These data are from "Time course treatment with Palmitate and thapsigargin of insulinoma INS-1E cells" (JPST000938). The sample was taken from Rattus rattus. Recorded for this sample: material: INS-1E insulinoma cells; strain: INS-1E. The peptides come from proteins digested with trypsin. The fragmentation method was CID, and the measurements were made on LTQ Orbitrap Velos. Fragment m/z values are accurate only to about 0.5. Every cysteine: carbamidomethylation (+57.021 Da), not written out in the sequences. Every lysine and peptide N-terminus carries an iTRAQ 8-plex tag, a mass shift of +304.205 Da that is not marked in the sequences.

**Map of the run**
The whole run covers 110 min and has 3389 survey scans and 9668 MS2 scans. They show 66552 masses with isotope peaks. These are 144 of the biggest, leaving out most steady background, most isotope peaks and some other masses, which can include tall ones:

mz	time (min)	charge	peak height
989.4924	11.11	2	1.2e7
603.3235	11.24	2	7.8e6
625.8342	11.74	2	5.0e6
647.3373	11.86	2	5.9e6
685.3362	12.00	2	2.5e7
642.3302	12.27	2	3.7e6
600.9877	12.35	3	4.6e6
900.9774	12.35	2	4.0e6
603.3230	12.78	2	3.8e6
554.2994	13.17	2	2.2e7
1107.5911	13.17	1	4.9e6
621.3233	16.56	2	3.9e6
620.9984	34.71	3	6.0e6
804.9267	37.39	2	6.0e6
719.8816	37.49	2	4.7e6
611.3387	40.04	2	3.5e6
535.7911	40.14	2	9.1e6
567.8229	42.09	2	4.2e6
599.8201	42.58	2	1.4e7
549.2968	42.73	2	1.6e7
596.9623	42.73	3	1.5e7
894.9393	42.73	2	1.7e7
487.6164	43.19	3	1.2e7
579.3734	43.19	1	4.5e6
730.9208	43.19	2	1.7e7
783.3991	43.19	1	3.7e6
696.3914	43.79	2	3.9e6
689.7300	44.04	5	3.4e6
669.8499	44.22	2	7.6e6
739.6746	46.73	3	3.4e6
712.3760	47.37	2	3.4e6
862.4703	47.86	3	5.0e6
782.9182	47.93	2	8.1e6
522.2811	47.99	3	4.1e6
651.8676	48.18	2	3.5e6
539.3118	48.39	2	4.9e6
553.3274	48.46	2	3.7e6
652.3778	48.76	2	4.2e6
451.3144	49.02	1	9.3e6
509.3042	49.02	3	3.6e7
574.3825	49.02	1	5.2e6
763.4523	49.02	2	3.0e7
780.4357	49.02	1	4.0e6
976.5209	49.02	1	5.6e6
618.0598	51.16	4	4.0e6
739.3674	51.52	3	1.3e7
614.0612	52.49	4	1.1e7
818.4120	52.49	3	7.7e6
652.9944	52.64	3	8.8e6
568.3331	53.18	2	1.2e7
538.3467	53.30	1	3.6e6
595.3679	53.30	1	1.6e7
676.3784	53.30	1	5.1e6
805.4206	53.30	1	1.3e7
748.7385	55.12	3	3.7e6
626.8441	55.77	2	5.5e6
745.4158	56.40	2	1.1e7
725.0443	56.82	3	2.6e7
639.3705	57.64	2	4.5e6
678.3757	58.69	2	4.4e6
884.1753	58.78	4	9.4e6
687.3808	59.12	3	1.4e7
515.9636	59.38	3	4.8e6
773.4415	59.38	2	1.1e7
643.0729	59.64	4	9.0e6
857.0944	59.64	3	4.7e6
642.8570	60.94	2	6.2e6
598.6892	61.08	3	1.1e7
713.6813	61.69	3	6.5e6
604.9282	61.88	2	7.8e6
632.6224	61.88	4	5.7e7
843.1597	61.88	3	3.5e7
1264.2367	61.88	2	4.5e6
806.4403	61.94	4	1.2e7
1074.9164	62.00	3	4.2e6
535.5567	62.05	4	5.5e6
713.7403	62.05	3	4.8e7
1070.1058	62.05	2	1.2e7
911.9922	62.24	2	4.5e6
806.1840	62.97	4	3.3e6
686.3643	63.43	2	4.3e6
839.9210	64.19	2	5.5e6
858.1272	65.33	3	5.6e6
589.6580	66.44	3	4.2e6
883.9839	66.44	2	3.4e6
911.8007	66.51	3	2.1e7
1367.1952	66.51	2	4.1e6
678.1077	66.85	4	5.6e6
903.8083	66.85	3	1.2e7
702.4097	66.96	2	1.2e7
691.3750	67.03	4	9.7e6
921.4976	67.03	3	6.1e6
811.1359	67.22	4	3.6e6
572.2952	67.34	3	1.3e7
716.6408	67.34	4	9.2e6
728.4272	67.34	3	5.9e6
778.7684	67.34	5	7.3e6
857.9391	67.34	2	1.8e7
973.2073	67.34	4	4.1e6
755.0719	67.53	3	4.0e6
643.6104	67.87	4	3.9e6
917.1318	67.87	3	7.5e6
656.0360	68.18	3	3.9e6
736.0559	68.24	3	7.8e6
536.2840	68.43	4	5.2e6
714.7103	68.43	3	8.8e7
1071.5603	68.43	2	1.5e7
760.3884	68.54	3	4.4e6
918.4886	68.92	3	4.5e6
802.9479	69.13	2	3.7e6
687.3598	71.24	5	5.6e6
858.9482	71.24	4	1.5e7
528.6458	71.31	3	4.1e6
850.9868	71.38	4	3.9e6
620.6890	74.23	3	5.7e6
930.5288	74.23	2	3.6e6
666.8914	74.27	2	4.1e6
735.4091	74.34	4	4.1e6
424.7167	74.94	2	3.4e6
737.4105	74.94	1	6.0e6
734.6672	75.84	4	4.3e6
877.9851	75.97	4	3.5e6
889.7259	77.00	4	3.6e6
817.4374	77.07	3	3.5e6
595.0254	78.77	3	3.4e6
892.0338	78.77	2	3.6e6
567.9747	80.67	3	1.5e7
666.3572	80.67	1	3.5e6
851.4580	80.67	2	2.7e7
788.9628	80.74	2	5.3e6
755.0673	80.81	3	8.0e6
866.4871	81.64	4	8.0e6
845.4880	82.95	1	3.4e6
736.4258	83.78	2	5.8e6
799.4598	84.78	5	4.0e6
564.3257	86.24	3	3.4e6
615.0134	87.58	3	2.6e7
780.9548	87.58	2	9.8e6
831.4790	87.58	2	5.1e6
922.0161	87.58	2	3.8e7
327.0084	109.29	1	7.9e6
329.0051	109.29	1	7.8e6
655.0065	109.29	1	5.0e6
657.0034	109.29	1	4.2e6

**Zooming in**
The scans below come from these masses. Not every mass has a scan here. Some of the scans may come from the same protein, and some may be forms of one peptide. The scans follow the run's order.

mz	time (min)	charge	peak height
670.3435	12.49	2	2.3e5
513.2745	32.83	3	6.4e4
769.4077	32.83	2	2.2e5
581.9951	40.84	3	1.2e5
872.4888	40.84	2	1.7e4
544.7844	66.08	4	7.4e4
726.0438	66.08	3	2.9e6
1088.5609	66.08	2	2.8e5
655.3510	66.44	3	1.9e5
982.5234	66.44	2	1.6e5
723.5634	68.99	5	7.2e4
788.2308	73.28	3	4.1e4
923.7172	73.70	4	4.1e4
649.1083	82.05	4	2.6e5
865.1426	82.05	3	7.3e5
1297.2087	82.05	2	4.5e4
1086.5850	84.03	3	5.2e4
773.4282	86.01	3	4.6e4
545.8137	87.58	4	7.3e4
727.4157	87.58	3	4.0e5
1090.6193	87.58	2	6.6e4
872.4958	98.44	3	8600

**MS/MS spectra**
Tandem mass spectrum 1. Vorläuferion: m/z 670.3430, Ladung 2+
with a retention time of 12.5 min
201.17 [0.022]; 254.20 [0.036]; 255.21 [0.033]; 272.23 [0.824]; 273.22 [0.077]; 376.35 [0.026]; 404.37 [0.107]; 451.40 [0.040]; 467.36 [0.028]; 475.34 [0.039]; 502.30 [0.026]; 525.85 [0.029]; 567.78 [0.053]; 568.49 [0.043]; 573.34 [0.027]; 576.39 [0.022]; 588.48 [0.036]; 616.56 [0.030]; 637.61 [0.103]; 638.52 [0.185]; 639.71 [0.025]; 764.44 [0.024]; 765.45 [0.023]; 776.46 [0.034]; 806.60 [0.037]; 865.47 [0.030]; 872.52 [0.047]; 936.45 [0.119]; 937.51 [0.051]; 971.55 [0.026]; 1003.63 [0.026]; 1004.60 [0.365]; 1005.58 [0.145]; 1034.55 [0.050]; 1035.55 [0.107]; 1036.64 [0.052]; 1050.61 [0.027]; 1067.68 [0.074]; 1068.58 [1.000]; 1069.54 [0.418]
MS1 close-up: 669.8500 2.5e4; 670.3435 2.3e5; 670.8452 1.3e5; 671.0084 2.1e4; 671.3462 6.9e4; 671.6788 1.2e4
Suggested sequence: VATTEM[Oxidation]DPR (confident, 98%)
Peak assignments:
y2: 272.23
y6: 764.44
y7: 865.47
y8: 936.45
b1: 404.37
b2: 475.34
b3: 576.39
b5: 806.60
b7: 1068.58
y2-18: 254.20
b7-18: 1050.61
a1: 376.35
y8 isotope: 937.51
b7 isotope: 1069.54

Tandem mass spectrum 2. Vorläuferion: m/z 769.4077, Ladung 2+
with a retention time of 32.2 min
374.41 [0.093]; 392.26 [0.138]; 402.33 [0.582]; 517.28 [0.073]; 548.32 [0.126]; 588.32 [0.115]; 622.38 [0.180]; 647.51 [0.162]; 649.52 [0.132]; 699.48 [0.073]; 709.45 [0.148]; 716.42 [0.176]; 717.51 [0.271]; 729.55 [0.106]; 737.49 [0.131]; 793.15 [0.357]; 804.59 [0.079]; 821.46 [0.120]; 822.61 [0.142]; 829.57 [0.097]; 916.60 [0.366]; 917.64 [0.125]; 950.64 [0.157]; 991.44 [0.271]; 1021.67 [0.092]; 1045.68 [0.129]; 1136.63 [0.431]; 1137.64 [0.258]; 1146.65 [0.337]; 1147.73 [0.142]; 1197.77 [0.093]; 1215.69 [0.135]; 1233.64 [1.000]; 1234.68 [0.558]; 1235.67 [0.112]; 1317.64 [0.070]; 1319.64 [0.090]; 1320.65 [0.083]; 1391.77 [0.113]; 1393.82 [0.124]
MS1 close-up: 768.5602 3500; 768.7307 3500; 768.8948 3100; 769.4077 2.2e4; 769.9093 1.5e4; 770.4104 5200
Suggested sequence: SQEGDSISVVGR (probable, 90%)
Peak assignments:
y5: 517.28
y7: 717.51
y11: 1146.65
b1: 392.26
b3: 649.52
b5: 821.46
b7: 1021.67
y7-18: 699.48
b5-17: 804.59
y11 isotope: 1147.73

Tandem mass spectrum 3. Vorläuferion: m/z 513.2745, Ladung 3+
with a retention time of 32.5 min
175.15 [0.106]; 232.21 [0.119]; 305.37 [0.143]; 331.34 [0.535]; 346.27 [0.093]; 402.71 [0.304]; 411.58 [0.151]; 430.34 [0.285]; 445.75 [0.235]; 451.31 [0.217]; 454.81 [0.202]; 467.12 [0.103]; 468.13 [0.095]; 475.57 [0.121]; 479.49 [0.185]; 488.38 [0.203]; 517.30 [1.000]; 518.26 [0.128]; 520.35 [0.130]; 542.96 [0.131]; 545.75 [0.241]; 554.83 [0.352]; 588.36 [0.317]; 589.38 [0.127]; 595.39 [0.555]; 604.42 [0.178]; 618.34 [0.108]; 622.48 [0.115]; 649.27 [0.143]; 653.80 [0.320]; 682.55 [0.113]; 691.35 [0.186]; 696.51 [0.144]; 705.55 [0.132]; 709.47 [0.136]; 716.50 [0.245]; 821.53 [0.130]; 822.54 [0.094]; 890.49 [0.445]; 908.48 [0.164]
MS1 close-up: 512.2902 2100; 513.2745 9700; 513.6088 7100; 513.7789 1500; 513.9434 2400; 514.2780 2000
The same neutral mass as scan 2, at another charge and at about the same time. Recurring here: scan 2's b3, b5 and y5.
Suggested sequence: SQEGDSISVVGR (confident, 99%)
Peak assignments:
y1: 175.15
y2: 232.21
y3: 331.34
y4: 430.34
y5: 517.30
b2: 520.35
b3: 649.27
b5: 821.53
b6: 908.48
b6^2+: 454.81
b8^2+: 554.83
b9^2+: 604.42
b10^2+: 653.80
b11^2+: 682.55
b6-18: 890.49
b9-18^2+: 595.39
y5 isotope: 518.26

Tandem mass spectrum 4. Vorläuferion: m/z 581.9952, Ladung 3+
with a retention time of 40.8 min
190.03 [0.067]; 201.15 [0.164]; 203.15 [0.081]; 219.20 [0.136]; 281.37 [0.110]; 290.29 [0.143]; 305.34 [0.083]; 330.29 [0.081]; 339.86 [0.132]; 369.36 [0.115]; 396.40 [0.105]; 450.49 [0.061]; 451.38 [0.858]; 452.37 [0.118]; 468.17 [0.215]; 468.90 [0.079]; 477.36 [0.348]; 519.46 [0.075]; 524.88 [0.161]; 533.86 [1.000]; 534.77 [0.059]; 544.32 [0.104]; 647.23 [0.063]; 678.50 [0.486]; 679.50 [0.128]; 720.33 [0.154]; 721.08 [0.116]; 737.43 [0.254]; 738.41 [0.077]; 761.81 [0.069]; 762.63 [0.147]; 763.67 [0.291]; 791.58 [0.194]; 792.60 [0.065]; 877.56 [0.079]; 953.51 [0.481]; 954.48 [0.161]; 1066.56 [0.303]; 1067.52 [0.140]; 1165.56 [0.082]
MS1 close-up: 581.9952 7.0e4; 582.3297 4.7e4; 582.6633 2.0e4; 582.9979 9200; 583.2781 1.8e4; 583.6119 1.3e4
Suggested sequence: LDDMSSIVQK (probable, 90%)
Peak assignments:
y1: 451.38
y2^2+: 290.29
y3: 678.50
y3^2+: 339.86
y4: 791.58
y4^2+: 396.40
b6: 953.51
b6^2+: 477.36
b7: 1066.56
b7^2+: 533.86
b8: 1165.56
b9^2+: 647.23
b7-18^2+: 524.88
y1 isotope: 452.37
y3 isotope: 679.50
y4 isotope: 792.60
b6 isotope: 954.48
b7 isotope: 1067.52

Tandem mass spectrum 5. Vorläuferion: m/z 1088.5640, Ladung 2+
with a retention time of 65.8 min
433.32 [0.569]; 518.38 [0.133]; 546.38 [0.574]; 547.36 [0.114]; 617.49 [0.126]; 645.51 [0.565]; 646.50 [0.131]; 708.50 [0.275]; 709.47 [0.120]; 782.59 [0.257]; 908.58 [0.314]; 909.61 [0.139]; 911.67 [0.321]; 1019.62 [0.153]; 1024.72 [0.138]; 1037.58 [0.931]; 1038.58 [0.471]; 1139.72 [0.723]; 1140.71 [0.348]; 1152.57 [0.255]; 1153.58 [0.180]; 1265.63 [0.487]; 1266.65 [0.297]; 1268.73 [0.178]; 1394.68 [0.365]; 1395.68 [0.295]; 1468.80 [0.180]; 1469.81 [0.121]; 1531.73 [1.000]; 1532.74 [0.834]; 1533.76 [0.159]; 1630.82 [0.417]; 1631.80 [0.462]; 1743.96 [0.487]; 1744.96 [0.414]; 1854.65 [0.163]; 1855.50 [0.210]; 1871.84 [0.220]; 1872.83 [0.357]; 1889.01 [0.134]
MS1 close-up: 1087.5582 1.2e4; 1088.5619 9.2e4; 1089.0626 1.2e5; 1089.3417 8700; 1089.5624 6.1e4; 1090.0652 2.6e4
Suggested sequence: QLVHELDEAEYQEIR (confident, 99%)
Peak assignments:
y5: 708.50
y7: 908.58
y8: 1037.58
y9: 1152.57
y10: 1265.63
y11: 1394.68
y12: 1531.73
y13: 1630.82
y14: 1743.96
b1: 433.32
b2: 546.38
b3: 645.51
b4: 782.59
b5: 911.67
b6: 1024.72
b7: 1139.72
b8: 1268.73
b10: 1468.80
b11: 1631.80
b13: 1889.01
y8-18: 1019.62
a2: 518.38
a3: 617.49
b2 isotope: 547.36
b3 isotope: 646.50
y5 isotope: 709.47
y7 isotope: 909.61
y8 isotope: 1038.58
b7 isotope: 1140.71
y9 isotope: 1153.58
y10 isotope: 1266.65
y11 isotope: 1395.68
b10 isotope: 1469.81
y12 isotope: 1532.74
y14 isotope: 1744.96

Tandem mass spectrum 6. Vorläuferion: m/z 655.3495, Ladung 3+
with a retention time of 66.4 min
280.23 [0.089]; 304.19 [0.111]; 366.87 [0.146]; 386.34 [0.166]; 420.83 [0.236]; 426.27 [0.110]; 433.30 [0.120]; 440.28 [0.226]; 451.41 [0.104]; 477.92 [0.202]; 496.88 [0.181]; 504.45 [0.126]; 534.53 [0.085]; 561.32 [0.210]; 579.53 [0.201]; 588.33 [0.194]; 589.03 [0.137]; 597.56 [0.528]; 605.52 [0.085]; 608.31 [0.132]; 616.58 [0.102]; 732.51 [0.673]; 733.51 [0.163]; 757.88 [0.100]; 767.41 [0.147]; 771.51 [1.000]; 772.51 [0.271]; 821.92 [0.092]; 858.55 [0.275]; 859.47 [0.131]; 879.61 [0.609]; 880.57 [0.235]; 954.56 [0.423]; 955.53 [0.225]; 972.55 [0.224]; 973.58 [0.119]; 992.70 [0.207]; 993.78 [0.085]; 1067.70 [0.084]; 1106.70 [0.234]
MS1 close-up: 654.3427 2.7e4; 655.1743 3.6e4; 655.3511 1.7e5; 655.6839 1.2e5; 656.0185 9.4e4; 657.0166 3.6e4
Suggested sequence: AQEVFLNSPLQEER (confident, 99%)
Peak assignments:
y2: 304.19
y3: 433.30
y4: 561.32
y6: 771.51
y6^2+: 386.34
y7: 858.55
y8: 972.55
b2: 504.45
b4: 732.51
b5: 879.61
b6: 992.70
b7: 1106.70
b8^2+: 597.56
y7-18^2+: 420.83
y8-18^2+: 477.92
y9-18^2+: 534.53
a3: 605.52
b4 isotope: 733.51
y6 isotope: 772.51
y7 isotope: 859.47
b5 isotope: 880.57
y8 isotope: 973.58
b6 isotope: 993.78

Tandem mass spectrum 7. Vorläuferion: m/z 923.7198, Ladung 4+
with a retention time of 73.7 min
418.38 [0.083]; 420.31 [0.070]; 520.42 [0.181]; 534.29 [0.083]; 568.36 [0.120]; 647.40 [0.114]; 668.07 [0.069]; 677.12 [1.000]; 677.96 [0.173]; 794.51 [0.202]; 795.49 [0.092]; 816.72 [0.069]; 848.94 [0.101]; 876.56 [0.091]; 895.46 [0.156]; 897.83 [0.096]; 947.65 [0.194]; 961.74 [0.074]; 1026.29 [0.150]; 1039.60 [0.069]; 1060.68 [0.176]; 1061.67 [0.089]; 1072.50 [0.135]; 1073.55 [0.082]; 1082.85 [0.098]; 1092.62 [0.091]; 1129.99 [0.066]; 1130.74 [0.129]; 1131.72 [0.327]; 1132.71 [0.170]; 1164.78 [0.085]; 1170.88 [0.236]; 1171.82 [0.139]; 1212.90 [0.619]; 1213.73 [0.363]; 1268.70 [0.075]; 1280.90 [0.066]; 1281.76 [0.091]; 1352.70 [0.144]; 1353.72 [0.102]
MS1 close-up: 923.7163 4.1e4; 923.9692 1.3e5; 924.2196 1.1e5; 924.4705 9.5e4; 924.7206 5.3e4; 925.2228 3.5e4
Suggested sequence: ITVEEALAHPYLEQYYDPTDEVSRPPAAGR (probable, 90%)
Peak assignments:
y6: 568.36
y10: 1039.60
y10^2+: 520.42
y13: 1352.70
y13^2+: 677.12
y16^2+: 897.83
y17^2+: 961.74
y18^2+: 1026.29
y19^2+: 1082.85
y21^2+: 1212.90
y29^3+: 1092.62
b1: 418.38
b5: 876.56
b6: 947.65
b7: 1060.68
b8: 1131.72
b9: 1268.70
b17^2+: 1170.88
b27^3+: 1130.74
y8-17: 794.51
y8-17 isotope: 795.49
b7 isotope: 1061.67
b8 isotope: 1132.71
y13 isotope: 1353.72

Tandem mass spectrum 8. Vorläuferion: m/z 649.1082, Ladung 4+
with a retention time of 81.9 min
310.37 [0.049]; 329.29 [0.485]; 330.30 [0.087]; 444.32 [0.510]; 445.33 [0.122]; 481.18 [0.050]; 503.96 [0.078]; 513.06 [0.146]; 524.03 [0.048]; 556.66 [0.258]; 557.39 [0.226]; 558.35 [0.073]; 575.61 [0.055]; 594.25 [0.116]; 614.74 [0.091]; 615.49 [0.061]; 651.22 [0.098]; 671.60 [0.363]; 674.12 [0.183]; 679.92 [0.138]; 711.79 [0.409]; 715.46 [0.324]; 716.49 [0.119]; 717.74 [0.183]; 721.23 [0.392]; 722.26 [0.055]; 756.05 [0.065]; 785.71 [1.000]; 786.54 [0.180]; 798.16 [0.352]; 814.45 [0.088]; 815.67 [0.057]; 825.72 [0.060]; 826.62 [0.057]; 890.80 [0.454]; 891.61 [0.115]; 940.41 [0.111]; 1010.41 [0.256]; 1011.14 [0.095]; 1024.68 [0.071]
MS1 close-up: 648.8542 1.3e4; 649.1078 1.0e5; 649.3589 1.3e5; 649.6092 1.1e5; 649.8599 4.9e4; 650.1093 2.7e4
Suggested sequence: EVEHSGTLALVEPLVASLDPGR (probable, 90%)
Peak assignments:
y3: 329.29
y4: 444.32
y5: 557.39
y7: 715.46
y8: 814.45
y10: 1024.68
y10^2+: 513.06
b10^2+: 671.60
b11^2+: 721.23
b12^2+: 785.71
b14^2+: 890.80
b15^2+: 940.41
b17-18^2+: 1010.41
y4 isotope: 445.33
y5 isotope: 558.35
y7 isotope: 716.49

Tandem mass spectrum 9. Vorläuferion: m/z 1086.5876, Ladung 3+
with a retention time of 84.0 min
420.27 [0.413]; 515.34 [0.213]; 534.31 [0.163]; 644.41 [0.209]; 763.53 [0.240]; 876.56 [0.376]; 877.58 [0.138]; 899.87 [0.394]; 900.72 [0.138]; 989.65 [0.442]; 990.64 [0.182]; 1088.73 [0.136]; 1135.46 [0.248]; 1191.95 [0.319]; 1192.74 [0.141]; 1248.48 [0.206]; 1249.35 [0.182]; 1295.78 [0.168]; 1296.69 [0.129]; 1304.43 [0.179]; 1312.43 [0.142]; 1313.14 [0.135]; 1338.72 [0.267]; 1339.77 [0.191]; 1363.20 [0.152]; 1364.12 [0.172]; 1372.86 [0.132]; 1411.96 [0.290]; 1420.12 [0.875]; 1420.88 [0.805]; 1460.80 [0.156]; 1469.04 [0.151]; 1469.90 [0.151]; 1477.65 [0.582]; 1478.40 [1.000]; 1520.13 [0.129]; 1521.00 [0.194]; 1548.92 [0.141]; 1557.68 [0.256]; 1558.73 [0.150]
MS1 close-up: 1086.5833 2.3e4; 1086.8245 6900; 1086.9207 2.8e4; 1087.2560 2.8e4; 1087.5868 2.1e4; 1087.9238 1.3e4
Suggested sequence: DNTQLLVNQLW[Dioxidation]QLPTERVEEAVVAR (unlikely, 35%)
Peak assignments:
y5: 515.34
y6: 644.41
y19^2+: 1135.46
y20^2+: 1191.95
y21^2+: 1248.48
y22^2+: 1312.43
y24^2+: 1420.12
b1: 420.27
b2: 534.31
b4: 763.53
b5: 876.56
b6: 989.65
b7: 1088.73
y12-17: 1338.72
b20-18^2+ or y23^2+: 1363.20
b5 isotope: 877.58
b6 isotope: 990.64
y12-17 isotope: 1339.77

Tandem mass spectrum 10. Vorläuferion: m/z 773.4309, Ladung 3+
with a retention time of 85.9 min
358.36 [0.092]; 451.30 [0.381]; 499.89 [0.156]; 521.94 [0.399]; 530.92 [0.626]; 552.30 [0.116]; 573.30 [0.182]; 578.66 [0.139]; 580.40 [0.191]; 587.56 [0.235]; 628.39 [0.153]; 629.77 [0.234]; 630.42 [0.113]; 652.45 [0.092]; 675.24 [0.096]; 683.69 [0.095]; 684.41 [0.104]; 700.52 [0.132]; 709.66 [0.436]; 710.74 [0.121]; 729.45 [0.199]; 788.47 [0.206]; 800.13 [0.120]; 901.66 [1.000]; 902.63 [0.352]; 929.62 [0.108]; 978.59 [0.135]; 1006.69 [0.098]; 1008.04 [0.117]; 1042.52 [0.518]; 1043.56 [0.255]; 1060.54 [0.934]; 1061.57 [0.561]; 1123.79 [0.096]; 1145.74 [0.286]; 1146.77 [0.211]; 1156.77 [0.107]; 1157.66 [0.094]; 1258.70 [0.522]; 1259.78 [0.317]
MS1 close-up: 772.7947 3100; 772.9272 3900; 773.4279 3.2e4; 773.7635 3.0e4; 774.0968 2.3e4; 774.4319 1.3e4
Suggested sequence: LAADLLPFIPSM[Oxidation]TPGEVAR (probable, 90%)
Peak assignments:
y6: 628.39
y7: 729.45
y10: 1060.54
y10^2+: 530.92
y11^2+: 587.56
y13^2+: 709.66
b5: 788.47
b6: 901.66
b6^2+: 451.30
b7^2+: 499.89
b8: 1145.74
b9: 1258.70
y10-18^2+: 521.94
y13-18^2+: 700.52
b16-18^2+: 978.59
b6 isotope: 902.63
y10 isotope: 1061.57
b8 isotope: 1146.77
b9 isotope: 1259.78

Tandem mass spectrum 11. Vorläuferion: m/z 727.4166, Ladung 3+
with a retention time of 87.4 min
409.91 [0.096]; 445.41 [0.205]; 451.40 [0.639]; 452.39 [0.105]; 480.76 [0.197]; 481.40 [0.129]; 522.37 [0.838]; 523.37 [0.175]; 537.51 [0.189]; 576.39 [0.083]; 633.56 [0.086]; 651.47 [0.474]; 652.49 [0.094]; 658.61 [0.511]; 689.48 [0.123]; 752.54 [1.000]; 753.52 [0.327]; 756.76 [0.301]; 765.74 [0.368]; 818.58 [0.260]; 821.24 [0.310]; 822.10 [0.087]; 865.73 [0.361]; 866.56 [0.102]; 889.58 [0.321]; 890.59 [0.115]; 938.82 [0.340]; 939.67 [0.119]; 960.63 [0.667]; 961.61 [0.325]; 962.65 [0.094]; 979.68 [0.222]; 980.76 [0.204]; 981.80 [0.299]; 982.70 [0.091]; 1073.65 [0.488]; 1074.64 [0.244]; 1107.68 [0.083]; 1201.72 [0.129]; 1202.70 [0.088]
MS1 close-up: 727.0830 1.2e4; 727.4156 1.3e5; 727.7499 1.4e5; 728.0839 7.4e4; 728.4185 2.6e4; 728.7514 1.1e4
Suggested sequence: AEALEAAIQNLTEAK (confident, 99%)
Peak assignments:
y1: 451.40
y2: 522.37
y3: 651.47
y4: 752.54
y6: 979.68
y7: 1107.68
b3: 576.39
b4: 689.48
b5: 818.58
b5^2+: 409.91
b6: 889.58
b6^2+: 445.41
b7: 960.63
b7^2+: 480.76
b8: 1073.65
b8^2+: 537.51
b9: 1201.72
b10^2+: 658.61
b12^2+: 765.74
y3-18: 633.56
b12-18^2+: 756.76
b13-18^2+: 821.24
b14^2+ or y5: 865.73
y1 isotope: 452.39
y2 isotope: 523.37
y3 isotope: 652.49
y4 isotope: 753.52
b6 isotope: 890.59
b7 isotope: 961.61
b8 isotope: 1074.64
b9 isotope: 1202.70

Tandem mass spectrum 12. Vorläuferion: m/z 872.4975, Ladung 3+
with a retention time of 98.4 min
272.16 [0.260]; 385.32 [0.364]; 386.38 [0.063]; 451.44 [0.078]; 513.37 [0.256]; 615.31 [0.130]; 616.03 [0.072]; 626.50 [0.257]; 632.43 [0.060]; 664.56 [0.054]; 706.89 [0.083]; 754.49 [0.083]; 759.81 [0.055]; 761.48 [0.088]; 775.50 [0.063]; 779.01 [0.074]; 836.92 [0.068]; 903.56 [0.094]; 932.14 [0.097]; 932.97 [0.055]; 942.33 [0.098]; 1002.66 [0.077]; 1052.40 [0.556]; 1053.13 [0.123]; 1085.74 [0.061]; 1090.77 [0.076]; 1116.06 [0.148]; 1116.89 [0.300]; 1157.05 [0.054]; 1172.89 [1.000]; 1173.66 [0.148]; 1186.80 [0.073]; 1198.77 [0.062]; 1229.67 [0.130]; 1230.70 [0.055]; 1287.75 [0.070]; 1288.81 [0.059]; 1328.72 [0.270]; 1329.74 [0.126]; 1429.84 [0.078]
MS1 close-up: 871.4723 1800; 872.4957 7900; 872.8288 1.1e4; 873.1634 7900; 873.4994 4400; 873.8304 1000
Suggested sequence: DVIEQLNLVTTW[Dioxidation]LQLQIPR (probable, 85%)
Peak assignments:
y2: 272.16
y3: 385.32
y4: 513.37
y5: 626.50
y6: 754.49
y8: 1085.74
y9: 1186.80
y10: 1287.75
b3: 632.43
b4: 761.48
b6: 1002.66
b8: 1229.67
b9: 1328.72
b10: 1429.84
b15^2+: 1052.40
b16^2+: 1116.06
b17^2+: 1172.89
b8^2+ or b3-17: 615.31
b10-18^2+ or b10-17^2+: 706.89
y3 isotope: 386.38
b8 isotope: 1230.70
y10 isotope: 1288.81
b9 isotope: 1329.74

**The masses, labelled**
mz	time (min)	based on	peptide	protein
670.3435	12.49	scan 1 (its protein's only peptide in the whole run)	VATTEM[Oxidation]DPR	Epm2aip1 (rests on one peptide)
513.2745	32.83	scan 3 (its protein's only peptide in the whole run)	SQEGDSISVVGR	Cpd (rests on one peptide)
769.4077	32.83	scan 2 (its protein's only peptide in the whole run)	SQEGDSISVVGR	Cpd (rests on one peptide)
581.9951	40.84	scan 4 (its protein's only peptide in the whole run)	LDDMSSIVQK	Nxf1 (rests on one peptide)
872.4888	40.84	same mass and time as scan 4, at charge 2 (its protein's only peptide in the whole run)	LDDMSSIVQK	Nxf1 (rests on one peptide)
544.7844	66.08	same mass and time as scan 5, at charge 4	QLVHELDEAEYQEIR	Psme1
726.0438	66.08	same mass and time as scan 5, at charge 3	QLVHELDEAEYQEIR	Psme1
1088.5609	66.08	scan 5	QLVHELDEAEYQEIR	Psme1
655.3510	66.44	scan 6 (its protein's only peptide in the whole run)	AQEVFLNSPLQEER	Ncoa4 (rests on one peptide)
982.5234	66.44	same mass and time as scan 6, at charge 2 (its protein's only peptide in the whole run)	AQEVFLNSPLQEER	Ncoa4 (rests on one peptide)
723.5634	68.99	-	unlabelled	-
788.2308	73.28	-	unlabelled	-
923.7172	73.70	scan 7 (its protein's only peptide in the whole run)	ITVEEALAHPYLEQYYDPTDEVSRPPAAGR	Mapk3 (rests on one peptide)
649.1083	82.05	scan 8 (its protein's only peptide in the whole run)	EVEHSGTLALVEPLVASLDPGR	Sarm1 (rests on one peptide)
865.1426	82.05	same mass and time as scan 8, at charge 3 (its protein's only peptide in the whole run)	EVEHSGTLALVEPLVASLDPGR	Sarm1 (rests on one peptide)
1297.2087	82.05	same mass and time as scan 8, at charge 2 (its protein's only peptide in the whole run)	EVEHSGTLALVEPLVASLDPGR	Sarm1 (rests on one peptide)
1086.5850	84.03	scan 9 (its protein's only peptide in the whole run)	DNTQLLVNQLW[Dioxidation]QLPTERVEEAVVAR (only a guess)	Rrs1, if the peptide is right (rests on one peptide)
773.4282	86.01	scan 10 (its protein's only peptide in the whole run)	LAADLLPFIPSM[Oxidation]TPGEVAR	Tbrg4 (rests on one peptide)
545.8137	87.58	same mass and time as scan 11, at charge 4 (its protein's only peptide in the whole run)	AEALEAAIQNLTEAK	Anapc5 (rests on one peptide)
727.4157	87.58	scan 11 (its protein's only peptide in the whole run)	AEALEAAIQNLTEAK	Anapc5 (rests on one peptide)
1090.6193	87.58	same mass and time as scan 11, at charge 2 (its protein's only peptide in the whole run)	AEALEAAIQNLTEAK	Anapc5 (rests on one peptide)
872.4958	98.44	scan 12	DVIEQLNLVTTW[Dioxidation]LQLQIPR	Psme1

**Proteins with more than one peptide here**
- Scans 5 and 12: 2 peptides of Proteasome activator complex subunit 1 (Psme1, Q63797, Rattus norvegicus). These scans cover residues 123-141 and 199-213 of its 249 residues.